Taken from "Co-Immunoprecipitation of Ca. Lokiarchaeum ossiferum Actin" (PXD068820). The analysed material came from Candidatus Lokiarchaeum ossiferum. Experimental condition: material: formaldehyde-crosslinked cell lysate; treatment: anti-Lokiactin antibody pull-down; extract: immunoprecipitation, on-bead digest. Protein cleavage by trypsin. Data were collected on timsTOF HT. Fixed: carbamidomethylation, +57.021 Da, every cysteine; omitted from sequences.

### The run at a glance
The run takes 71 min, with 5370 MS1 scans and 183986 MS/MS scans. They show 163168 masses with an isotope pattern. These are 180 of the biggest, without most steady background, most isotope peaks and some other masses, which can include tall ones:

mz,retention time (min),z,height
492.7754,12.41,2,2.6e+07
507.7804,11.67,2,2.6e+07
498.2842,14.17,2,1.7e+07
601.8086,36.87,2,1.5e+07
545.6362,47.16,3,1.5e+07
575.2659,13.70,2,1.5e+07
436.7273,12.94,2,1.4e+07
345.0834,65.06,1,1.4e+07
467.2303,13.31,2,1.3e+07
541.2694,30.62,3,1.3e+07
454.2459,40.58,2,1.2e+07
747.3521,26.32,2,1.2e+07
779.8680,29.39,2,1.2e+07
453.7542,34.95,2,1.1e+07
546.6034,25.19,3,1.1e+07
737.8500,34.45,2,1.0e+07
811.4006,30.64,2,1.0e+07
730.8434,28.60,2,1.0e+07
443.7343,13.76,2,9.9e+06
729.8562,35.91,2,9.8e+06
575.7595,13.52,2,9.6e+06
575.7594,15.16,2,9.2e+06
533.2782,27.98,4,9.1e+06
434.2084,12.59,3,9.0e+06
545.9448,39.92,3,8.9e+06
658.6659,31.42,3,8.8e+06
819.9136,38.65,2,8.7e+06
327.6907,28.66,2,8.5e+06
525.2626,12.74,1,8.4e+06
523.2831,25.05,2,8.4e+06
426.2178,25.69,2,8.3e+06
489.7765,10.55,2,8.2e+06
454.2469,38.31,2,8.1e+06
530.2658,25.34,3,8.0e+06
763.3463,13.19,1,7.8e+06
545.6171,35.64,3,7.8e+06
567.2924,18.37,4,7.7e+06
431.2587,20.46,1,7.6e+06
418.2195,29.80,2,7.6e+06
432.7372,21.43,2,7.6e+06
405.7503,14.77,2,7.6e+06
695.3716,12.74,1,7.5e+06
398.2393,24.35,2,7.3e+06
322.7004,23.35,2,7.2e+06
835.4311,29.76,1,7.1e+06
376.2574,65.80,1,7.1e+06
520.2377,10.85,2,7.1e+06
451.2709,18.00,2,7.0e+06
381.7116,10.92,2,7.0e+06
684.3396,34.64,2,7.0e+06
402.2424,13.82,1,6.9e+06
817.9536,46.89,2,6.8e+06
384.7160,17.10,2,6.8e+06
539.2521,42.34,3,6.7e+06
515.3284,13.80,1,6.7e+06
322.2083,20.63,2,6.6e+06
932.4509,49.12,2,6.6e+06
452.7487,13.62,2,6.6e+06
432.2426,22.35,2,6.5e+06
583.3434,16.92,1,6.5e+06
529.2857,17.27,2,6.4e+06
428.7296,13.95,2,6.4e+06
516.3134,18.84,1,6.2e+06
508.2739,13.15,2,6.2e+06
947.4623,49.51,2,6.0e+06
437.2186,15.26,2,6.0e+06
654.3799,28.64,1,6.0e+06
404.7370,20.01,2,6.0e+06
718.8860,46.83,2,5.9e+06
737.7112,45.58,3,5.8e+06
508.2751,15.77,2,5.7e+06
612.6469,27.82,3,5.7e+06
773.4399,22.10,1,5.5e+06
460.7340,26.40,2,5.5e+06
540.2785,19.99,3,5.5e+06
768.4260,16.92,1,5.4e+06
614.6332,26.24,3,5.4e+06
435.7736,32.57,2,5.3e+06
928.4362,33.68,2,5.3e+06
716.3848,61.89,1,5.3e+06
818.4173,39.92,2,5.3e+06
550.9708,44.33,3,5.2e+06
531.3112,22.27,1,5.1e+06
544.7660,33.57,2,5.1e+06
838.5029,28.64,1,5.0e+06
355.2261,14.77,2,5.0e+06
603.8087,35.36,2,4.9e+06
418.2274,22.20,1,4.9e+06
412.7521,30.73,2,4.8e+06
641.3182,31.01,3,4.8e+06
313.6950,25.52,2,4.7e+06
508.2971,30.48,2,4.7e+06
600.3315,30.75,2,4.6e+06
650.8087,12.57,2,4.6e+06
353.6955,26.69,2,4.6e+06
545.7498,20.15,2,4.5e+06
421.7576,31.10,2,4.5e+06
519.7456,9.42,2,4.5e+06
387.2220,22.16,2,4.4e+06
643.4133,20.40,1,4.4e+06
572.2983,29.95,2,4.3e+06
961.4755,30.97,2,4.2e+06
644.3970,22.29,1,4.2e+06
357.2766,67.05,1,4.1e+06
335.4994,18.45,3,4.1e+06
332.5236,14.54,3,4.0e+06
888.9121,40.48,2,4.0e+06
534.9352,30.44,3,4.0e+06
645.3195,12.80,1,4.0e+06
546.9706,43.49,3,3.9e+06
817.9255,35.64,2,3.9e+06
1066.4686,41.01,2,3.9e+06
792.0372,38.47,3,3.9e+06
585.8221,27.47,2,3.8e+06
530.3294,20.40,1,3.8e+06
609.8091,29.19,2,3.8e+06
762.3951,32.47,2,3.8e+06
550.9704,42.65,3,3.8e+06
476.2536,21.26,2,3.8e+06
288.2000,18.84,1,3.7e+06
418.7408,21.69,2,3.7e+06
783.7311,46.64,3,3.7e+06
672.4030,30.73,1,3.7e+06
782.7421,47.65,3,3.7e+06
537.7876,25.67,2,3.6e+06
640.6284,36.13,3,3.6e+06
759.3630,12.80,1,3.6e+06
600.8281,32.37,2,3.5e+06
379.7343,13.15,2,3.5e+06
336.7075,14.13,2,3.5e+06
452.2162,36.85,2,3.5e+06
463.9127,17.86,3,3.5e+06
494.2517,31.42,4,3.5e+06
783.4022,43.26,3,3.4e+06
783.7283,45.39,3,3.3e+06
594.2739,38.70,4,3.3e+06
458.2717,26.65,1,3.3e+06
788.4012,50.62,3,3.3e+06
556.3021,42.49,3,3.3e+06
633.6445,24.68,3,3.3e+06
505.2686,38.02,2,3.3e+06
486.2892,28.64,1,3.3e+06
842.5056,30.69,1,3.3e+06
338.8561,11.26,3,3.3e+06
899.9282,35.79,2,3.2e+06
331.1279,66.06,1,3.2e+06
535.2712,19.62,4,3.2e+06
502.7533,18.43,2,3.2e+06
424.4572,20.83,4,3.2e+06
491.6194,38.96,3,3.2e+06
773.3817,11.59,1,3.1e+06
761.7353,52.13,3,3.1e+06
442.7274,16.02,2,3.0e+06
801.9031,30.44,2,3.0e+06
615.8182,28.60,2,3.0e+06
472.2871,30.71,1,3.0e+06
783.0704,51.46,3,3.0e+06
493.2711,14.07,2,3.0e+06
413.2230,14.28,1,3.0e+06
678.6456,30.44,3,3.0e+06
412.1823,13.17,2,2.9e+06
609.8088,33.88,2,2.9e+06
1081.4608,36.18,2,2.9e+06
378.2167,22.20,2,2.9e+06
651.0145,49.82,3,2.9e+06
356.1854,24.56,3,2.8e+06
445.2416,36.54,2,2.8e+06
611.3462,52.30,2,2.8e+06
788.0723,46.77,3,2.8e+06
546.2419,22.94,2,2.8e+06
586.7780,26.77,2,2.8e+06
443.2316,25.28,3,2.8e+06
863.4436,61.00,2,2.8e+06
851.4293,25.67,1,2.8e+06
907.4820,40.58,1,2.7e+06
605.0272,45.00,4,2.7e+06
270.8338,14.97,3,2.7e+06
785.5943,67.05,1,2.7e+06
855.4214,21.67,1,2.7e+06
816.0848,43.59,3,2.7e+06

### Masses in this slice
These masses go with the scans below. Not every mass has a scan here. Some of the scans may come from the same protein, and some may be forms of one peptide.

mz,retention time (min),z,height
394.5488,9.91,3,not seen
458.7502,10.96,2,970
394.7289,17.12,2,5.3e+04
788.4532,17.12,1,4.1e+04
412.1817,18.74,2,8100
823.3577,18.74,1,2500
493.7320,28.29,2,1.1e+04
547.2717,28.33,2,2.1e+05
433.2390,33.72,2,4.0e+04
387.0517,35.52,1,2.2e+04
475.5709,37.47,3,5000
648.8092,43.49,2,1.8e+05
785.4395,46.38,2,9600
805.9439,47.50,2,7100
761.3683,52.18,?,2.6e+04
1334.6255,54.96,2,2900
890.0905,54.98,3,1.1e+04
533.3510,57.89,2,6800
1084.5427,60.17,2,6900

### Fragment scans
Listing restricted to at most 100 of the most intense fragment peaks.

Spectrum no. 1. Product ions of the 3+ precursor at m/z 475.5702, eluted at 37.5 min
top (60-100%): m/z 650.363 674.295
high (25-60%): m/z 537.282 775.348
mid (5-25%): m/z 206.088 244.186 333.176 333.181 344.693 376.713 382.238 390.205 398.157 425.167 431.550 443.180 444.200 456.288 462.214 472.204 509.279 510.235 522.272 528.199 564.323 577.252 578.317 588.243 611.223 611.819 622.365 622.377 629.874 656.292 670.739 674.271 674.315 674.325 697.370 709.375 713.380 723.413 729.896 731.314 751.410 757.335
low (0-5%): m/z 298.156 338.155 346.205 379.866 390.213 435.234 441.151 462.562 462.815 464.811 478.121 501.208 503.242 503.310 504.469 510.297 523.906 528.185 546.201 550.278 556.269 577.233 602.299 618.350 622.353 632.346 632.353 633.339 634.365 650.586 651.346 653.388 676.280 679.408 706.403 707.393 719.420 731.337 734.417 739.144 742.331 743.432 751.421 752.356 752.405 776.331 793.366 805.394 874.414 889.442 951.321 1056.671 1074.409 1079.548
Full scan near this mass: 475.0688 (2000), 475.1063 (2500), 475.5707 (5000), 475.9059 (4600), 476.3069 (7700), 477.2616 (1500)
Best hit: KGFGFITPDEGEK (prob. 0.99)
Source protein: CSD domain-containing protein (NEF87_000278, A0ABY6HNC1)
Identified fragments:
ion	m/z
y3 +GEK	333.176
y4 +E	462.214
y5 +D	577.252
y6 +P	674.295
y7 +T	775.348
b4	390.213
b5 +F	537.282
b6 +I	650.363
b7 +T	751.410
y4-H2O	444.200
y6-H2O	656.292
y7-H2O	757.335
b6-H2O	632.353
b6-NH3	633.339
a6	622.365
a7	723.413

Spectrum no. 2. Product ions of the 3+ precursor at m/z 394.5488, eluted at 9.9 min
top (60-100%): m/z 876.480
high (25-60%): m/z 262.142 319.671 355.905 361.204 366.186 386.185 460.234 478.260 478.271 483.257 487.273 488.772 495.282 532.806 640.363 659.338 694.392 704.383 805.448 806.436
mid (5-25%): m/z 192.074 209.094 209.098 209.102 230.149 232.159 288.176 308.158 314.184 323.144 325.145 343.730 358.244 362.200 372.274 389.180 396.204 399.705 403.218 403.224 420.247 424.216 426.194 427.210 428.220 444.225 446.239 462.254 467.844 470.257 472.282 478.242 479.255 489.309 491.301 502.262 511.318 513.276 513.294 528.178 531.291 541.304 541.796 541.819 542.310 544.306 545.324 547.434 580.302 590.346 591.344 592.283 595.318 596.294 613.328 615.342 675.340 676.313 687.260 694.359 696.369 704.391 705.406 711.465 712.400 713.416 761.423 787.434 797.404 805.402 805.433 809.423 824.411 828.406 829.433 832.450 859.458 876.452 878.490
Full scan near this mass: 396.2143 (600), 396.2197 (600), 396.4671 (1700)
Best hit: AHPATNTKVDK (prob. 0.99)
Identified fragments:
ion	m/z
y2 +DK	262.142
y3 +V	361.204
y4 +K	489.309
y5 +T	590.346
y6 +N	704.391
y7 +T	805.448
y7^2	403.224
y8 +A	876.480
y9^2 +P	487.273
b2 +AH	209.102
b5 +PAT	478.242
b6 +N	592.283
y4-NH3	472.282
y7-H2O	787.434
y8-NH3	859.458
y9-H2O^2	478.260
b5-H2O	460.234
b7-NH3	676.313
internal PATNTK	613.328

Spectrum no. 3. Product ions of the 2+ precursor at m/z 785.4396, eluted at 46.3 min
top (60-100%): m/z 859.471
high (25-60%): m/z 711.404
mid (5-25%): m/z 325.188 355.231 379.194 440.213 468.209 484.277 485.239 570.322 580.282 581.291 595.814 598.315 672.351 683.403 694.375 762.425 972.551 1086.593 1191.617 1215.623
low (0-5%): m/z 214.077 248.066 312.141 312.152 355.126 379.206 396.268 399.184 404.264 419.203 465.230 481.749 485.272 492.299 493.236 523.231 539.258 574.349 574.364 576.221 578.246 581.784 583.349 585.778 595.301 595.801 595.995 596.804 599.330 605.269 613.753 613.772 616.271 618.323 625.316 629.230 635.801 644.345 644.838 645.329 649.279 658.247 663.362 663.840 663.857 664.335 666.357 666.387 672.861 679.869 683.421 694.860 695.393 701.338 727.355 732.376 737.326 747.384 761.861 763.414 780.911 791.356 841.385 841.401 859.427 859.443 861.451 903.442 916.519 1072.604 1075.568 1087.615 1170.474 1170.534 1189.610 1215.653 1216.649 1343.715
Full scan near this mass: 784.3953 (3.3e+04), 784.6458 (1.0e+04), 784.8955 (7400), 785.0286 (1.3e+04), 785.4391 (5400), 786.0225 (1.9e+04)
Best hit: LIQENIPGMGISVAK (prob. 0.99)
Source protein: ADP-L-glycero-D-manno-heptose-6-epimerase (NEF87_004327, A0ABY6HYU7)
Identified fragments:
ion	m/z
y6	574.349
y8 +GM	762.425
y9 +P	859.471
y10 +I	972.551
y11 +N	1086.593
y12 +E	1215.653
y13 +Q	1343.715
y13^2	672.351
b3 +LIQ	355.231
b4 +E	484.277
b5 +N	598.315
b6 +I	711.404
y12-H2O^2	599.330
y13-NH3^2	663.840
b5-NH3	581.291
b6-NH3	694.375
a5	570.322
a6	683.403
internal NIP	325.188
y13-NH3^2+i	664.335
y12+i	1216.649

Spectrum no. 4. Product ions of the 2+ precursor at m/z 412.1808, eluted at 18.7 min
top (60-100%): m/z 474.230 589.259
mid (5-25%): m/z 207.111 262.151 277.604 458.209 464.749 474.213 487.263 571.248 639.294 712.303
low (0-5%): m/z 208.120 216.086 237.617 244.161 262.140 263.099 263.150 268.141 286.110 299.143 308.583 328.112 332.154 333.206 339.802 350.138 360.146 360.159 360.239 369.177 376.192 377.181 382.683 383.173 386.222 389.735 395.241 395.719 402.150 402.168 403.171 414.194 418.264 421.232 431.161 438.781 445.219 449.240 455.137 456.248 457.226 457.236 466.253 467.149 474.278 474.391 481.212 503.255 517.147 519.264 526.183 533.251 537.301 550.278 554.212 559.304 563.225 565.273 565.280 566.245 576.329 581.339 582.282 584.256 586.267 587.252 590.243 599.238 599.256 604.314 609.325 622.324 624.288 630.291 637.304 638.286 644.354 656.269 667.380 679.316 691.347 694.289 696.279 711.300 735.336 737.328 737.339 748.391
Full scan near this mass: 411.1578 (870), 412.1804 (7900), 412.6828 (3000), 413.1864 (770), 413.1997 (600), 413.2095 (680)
Best hit: SFDPDSR (prob. 0.90)
Source protein: ADP-L-glycero-D-manno-heptose-6-epimerase (NEF87_004327, A0ABY6HYU7)
Identified fragments:
ion	m/z
y2 +SR	262.151
y3 +D	377.181
y4 +P	474.230
y4^2	237.617
y5 +D	589.259
b3 +SFD	350.138
y3-NH3	360.146
y5-H2O	571.248
y6-NH3^2	360.159
a2	207.111
precursor-H2O^2	403.171
internal DPD	328.112

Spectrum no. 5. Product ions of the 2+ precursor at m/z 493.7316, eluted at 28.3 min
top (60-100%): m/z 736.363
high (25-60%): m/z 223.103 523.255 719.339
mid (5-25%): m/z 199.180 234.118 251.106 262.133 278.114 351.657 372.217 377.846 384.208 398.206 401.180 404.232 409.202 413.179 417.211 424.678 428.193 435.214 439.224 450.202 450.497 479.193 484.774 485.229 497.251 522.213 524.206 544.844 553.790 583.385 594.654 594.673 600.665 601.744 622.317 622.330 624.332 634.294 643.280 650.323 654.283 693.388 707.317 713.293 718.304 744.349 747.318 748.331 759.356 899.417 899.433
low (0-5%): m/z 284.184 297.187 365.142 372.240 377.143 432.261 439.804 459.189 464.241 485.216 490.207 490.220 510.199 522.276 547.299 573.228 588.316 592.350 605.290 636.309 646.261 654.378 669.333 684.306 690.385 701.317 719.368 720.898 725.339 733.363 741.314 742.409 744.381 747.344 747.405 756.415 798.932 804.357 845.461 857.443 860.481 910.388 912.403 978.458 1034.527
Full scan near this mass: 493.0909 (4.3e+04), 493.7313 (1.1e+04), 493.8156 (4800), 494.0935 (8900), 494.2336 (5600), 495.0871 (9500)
Best hit: SYNVNFDK (prob. 0.99)
Source protein: ADP-L-glycero-D-manno-heptose-6-epimerase (NEF87_004327, A0ABY6HYU7)
Identified fragments:
ion	m/z
y3 +FDK	409.202
y4 +N	523.255
y4^2	262.133
y5 +V	622.317
y6 +N	736.363
y7 +Y	899.433
b2 +SY	251.106
b3 +N	365.142
b6 +VNF	725.339
y5-NH3	605.290
y6-NH3	719.339
b6-H2O	707.317
a2	223.103
precursor-NH3^2	485.216

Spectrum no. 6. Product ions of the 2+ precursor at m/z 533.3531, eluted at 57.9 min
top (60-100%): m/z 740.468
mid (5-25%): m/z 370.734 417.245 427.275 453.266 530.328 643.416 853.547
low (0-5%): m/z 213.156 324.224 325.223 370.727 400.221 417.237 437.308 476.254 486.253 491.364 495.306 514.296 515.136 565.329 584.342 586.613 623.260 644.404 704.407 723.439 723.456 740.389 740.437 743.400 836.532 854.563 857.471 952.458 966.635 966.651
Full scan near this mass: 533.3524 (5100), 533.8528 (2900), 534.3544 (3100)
Best hit: VLLPILIER (prob. 0.99)
Source protein: ADP-L-glycero-D-manno-heptose-6-epimerase (NEF87_004327, A0ABY6HYU7)
Identified fragments:
ion	m/z
y3 +IER	417.245
y4 +L	530.328
y5 +I	643.416
y6 +P	740.468
y6^2	370.734
y7 +L	853.547
y7^2	427.275
y8 +L	966.635
b2 +VL	213.156
y3-NH3	400.221
y6-NH3	723.439
y7-NH3	836.532
internal LLP	324.224
internal LLPI	437.308

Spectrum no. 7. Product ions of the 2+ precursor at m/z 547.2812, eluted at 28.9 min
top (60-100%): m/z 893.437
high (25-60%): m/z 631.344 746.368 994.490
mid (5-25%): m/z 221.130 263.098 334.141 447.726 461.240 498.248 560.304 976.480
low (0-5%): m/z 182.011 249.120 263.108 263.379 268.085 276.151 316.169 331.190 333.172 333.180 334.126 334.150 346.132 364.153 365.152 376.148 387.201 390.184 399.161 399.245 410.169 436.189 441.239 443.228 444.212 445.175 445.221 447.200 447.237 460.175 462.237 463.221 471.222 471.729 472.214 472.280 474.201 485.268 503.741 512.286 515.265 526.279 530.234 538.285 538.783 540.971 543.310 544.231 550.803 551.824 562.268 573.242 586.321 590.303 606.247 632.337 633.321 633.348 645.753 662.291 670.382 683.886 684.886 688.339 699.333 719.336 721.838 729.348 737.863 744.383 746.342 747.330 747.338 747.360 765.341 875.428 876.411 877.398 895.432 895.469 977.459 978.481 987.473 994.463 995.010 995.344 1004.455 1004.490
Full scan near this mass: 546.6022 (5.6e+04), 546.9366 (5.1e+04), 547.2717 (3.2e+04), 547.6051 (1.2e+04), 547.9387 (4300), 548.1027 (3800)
Best hit: VTFDAVQGEK (prob. 0.99)
Source protein: CSD domain-containing protein (NEF87_000278, A0ABY6HNC1)
Identified fragments:
ion	m/z
y2 +EK	276.151
y3 +G	333.180
y4 +Q	461.240
y5 +V	560.304
y6 +A	631.344
y6^2	316.169
y7 +D	746.368
y8 +F	893.437
y9 +T	994.490
b4	463.221
b6 +AV	633.321
y4-H2O	443.228
y4-NH3	444.212
y7-NH3	729.348
y8-H2O	875.428
y8-NH3	876.411
y9-H2O	976.480
y9-NH3	977.459
precursor-H2O^2	538.285
internal FDA	334.141
internal TFD	364.153
precursor-H2O^2+i	538.783

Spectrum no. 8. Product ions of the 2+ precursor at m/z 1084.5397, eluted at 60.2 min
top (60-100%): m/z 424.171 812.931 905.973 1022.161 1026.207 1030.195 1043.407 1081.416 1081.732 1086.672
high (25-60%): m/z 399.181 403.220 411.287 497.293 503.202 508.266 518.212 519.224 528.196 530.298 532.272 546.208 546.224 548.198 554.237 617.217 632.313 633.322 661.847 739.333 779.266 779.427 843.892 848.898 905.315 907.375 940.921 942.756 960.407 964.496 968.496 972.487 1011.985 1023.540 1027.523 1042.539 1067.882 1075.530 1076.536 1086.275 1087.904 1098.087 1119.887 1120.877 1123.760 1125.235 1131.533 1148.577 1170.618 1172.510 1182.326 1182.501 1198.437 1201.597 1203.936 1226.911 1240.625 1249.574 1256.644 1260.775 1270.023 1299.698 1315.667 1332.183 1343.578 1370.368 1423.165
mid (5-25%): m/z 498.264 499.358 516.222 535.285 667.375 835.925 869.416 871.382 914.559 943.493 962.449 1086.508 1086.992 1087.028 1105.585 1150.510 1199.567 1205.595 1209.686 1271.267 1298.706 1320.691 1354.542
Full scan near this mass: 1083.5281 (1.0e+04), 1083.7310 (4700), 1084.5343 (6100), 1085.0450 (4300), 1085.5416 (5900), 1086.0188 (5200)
Best hit: NTENSPIDPVDQILIDAADK (prob. 0.60)
Source protein: HEAT repeat domain-containing protein (NEF87_000116, A0ABY6HMN7), if the peptide is right
Identified fragments:
ion	m/z
y6	632.313
y19^2	1027.523
b5	546.208
b8 +PID	871.382
y18-NH3^2	968.496
b5-H2O	528.196
b7-NH3	739.333
precursor-H2O^2	1075.530

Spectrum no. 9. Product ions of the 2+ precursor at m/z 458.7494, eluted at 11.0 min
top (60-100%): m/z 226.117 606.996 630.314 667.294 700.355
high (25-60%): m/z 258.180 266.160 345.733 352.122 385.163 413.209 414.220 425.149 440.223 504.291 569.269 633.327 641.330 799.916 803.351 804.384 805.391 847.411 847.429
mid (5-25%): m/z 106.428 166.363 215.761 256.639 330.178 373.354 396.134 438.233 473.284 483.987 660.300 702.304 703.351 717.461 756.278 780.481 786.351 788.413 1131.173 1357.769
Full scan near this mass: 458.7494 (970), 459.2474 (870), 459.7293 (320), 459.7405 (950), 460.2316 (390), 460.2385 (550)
Best hit: no peptide assigned

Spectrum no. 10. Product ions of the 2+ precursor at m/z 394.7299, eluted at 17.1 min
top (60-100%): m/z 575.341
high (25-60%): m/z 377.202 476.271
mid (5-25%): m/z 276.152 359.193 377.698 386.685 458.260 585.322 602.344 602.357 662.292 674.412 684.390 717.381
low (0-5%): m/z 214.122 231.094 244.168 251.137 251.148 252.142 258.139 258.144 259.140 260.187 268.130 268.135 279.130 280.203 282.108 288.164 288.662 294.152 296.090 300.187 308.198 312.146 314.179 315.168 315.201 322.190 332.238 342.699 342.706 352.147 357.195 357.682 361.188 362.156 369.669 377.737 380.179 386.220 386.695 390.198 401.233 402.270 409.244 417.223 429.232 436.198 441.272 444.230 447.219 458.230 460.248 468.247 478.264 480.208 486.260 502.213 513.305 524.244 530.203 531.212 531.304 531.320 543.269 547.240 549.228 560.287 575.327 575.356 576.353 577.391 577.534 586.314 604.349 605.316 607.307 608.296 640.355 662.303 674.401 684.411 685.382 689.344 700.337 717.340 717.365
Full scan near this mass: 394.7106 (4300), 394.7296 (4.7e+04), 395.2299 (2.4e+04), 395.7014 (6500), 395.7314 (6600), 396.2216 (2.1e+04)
Best hit: NVVVTEK (prob. 0.98)
Source protein: CSD domain-containing protein (NEF87_000278, A0ABY6HNC1)
Identified fragments:
ion	m/z
y2 +EK	276.152
y3 +T	377.202
y4 +V	476.271
y5 +V	575.341
y6 +V	674.412
b2 +NV	214.122
b5 +VVT	513.305
y2-H2O	258.144
y3-H2O	359.193
y4-H2O	458.260
precursor-NH3^2	386.220
internal VVTE	429.232

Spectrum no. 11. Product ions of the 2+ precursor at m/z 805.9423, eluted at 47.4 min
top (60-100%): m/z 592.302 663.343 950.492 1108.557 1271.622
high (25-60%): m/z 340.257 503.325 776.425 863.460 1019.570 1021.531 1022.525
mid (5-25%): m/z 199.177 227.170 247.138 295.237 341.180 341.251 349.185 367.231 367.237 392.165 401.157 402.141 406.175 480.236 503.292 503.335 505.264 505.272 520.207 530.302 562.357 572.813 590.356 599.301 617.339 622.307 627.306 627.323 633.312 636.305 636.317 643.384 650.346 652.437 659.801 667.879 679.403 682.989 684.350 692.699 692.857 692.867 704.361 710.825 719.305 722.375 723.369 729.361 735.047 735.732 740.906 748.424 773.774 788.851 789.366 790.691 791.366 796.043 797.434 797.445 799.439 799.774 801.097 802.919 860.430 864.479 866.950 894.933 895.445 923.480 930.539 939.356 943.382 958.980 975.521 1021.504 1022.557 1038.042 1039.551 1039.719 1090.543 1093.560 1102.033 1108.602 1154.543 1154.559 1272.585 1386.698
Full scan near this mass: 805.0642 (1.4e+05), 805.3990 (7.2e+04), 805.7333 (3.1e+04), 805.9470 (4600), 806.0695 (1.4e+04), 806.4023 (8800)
Best hit: LLIYSASSLASGVSSR (prob. 0.75)
Identified fragments:
ion	m/z
y3 +SSR	349.185
y5 +GV	505.272
y6 +S	592.302
y7 +A	663.343
y8 +L	776.425
y9 +S	863.460
y10 +S	950.492
y11 +A	1021.531
y12 +S	1108.557
y13 +Y	1271.622
y13^2	636.317
y14^2 +I	692.857
b3 +LLI	340.257
b4 +Y	503.325
b5 +S	590.356
b7 +AS	748.424
b10 +SLA	1019.570
y12-H2O	1090.543
y13-H2O^2	627.306
y14-NH3^2	684.350
b6-H2O	643.384
b9-H2O	930.539
a2	199.177
a5	562.357
precursor-NH3^2	797.434

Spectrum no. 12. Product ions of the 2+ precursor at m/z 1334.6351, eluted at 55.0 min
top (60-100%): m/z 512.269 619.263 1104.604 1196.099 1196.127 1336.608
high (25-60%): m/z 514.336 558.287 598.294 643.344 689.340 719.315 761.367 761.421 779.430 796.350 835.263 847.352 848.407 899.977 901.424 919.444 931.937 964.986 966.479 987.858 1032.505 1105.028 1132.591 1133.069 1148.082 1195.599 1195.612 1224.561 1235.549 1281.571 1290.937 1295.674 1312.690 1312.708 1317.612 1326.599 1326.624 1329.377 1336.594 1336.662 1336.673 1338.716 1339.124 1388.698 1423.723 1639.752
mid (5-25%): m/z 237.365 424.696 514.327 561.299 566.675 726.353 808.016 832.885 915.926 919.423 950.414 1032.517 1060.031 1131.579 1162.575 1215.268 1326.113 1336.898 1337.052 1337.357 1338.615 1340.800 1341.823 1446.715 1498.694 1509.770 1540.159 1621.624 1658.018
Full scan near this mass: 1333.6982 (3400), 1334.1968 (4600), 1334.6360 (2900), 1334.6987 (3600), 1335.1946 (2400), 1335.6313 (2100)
Best hit: DVFVHYSAIQVEGDAFASLNENDK (prob. 0.90)
Source protein: CSD domain-containing protein (NEF87_000278, A0ABY6HNC1)
Identified fragments:
ion	m/z
y5	619.263
b5	598.294
b6 +Y	761.367
b7 +S	848.407
b8 +A	919.423
b9 +I	1032.517
b12 +QVE	1388.698
b8-H2O	901.424
precursor-NH3^2	1326.113
precursor-NH3^2+i	1326.624

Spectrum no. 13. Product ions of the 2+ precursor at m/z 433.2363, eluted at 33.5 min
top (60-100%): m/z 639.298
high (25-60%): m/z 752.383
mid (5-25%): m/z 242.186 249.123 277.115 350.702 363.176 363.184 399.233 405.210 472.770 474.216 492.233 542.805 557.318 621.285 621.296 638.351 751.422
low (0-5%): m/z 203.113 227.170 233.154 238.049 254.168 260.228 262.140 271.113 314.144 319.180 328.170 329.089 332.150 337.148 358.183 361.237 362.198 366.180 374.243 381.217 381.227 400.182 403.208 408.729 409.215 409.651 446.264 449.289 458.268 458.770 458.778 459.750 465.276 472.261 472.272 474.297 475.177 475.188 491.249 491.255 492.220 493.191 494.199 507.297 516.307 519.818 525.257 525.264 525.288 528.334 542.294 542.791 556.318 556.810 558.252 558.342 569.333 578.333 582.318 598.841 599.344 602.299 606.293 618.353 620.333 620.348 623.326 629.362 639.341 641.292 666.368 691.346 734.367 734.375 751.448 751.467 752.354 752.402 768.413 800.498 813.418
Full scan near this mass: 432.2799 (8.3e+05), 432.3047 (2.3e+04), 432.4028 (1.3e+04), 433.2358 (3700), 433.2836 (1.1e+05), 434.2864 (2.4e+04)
Best hit: ILFETDK (prob. 0.85)
Source protein: ADP-L-glycero-D-manno-heptose-6-epimerase (NEF87_004327, A0ABY6HYU7)
Identified fragments:
ion	m/z
y2 +DK	262.140
y3 +T	363.184
y4 +E	492.233
y5 +F	639.298
y6 +L	752.383
b3 +ILF	374.243
y4-H2O	474.216
y5-H2O	621.285
y6-H2O	734.375
internal LFET	491.249
internal FETD	493.191

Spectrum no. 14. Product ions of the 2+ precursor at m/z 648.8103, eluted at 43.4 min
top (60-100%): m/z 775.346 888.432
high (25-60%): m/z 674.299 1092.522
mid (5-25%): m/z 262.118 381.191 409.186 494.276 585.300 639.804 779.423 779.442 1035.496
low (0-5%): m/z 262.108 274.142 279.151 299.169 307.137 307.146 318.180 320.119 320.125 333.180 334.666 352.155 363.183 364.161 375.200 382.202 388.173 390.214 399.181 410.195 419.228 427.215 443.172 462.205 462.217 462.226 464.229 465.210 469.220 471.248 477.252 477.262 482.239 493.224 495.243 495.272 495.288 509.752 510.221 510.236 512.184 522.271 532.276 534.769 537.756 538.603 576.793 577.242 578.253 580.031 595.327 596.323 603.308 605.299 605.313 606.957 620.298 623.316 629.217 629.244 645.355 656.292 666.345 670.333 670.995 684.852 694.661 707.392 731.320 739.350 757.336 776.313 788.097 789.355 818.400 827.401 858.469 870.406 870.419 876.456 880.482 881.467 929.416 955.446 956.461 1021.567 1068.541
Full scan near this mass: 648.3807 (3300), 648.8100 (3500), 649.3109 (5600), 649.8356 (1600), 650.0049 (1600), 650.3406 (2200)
Relative to scan 1, this peptide measures about 128.08 Da lighter. Recurring here: that scan's y3, y4, y5, y6 and y7. Moved by the same mass: that scan's b6 to 522.271 (b5 here), b7 to 623.316 (b6 here).
Best hit: GFGFITPDEGEK (prob. 0.99)
Source protein: CSD domain-containing protein (NEF87_000278, A0ABY6HNC1)
Identified fragments:
ion	m/z
y3 +GEK	333.180
y4 +E	462.217
y5 +D	577.242
y6 +P	674.299
y7 +T	775.346
y7^2	388.173
y8 +I	888.432
y9 +F	1035.496
y10 +G	1092.522
y11^2 +F	620.298
b3 +GFG	262.118
b4 +F	409.186
b5 +I	522.271
b6 +T	623.316
y6-H2O	656.292
y7-H2O	757.336
y8-H2O	870.419
y10-H2O^2	537.756
b6-H2O	605.313
a4	381.191
a5	494.276
a6	595.327
precursor-H2O^2	639.804
internal GFI	318.180
internal GFIT	419.228
internal ITPD	427.215

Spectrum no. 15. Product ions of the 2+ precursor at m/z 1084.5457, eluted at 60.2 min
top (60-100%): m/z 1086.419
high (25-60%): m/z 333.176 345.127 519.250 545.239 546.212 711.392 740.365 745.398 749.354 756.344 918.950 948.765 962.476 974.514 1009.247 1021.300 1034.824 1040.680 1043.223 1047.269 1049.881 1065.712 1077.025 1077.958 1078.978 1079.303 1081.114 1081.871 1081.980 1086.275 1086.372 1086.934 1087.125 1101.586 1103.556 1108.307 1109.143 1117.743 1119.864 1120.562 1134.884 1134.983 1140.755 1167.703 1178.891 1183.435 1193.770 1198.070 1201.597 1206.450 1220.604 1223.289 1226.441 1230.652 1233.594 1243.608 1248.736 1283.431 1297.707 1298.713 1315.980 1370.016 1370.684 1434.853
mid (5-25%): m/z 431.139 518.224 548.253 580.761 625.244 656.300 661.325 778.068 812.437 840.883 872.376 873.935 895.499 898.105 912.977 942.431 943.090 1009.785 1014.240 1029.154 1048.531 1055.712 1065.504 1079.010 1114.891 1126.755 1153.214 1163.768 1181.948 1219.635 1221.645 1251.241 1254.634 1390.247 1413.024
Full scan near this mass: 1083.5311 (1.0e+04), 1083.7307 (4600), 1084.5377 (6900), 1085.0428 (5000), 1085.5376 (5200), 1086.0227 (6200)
Best hit: NTENSPIDPVDQILIDAADK (prob. 0.90)
Source protein: HEAT repeat domain-containing protein (NEF87_000116, A0ABY6HMN7)
Identified fragments:
ion	m/z
y3 +ADK	333.176
y5 +DA	519.250
y7 +LI	745.398
y10 +DQI	1101.586
y12 +PV	1297.707
b5	546.212
b7 +PI	756.344
a5	518.224
y12+i	1298.713

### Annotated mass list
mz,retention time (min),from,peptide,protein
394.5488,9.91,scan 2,AHPATNTKVDK,-
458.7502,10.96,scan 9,unknown,-
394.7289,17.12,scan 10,NVVVTEK,CSD domain-containing protein (A0ABY6HNC1)
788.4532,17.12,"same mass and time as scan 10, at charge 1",NVVVTEK,CSD domain-containing protein (A0ABY6HNC1)
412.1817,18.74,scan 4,SFDPDSR,ADP-L-glycero-D-manno-heptose-6-epimerase (A0ABY6HYU7)
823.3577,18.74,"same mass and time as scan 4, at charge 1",SFDPDSR,ADP-L-glycero-D-manno-heptose-6-epimerase (A0ABY6HYU7)
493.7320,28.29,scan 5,SYNVNFDK,ADP-L-glycero-D-manno-heptose-6-epimerase (A0ABY6HYU7)
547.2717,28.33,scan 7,VTFDAVQGEK,CSD domain-containing protein (A0ABY6HNC1)
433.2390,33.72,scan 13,ILFETDK,ADP-L-glycero-D-manno-heptose-6-epimerase (A0ABY6HYU7)
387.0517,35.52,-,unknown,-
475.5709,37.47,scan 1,KGFGFITPDEGEK,CSD domain-containing protein (A0ABY6HNC1)
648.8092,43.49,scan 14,GFGFITPDEGEK,CSD domain-containing protein (A0ABY6HNC1)
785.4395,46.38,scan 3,LIQENIPGMGISVAK,ADP-L-glycero-D-manno-heptose-6-epimerase (A0ABY6HYU7)
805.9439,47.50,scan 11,LLIYSASSLASGVSSR (uncertain),-
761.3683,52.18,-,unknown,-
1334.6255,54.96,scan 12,DVFVHYSAIQVEGDAFASLNENDK,CSD domain-containing protein (A0ABY6HNC1)
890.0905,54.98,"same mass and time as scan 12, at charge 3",DVFVHYSAIQVEGDAFASLNENDK,CSD domain-containing protein (A0ABY6HNC1)
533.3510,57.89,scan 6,VLLPILIER,ADP-L-glycero-D-manno-heptose-6-epimerase (A0ABY6HYU7)
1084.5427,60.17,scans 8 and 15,NTENSPIDPVDQILIDAADK,HEAT repeat domain-containing protein (A0ABY6HMN7)

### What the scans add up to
- Scans 1, 7, 10, 12 and 14: 5 peptides of CSD domain-containing protein (NEF87_000278, A0ABY6HNC1). These scans cover residues 13-59 and 65-71 of its 84 residues.
- Scans 3, 4, 5, 6 and 13: 5 peptides of ADP-L-glycero-D-manno-heptose-6-epimerase (NEF87_004327, A0ABY6HYU7). These scans cover residues 15-23, 128-134 and 251-280 of its 344 residues.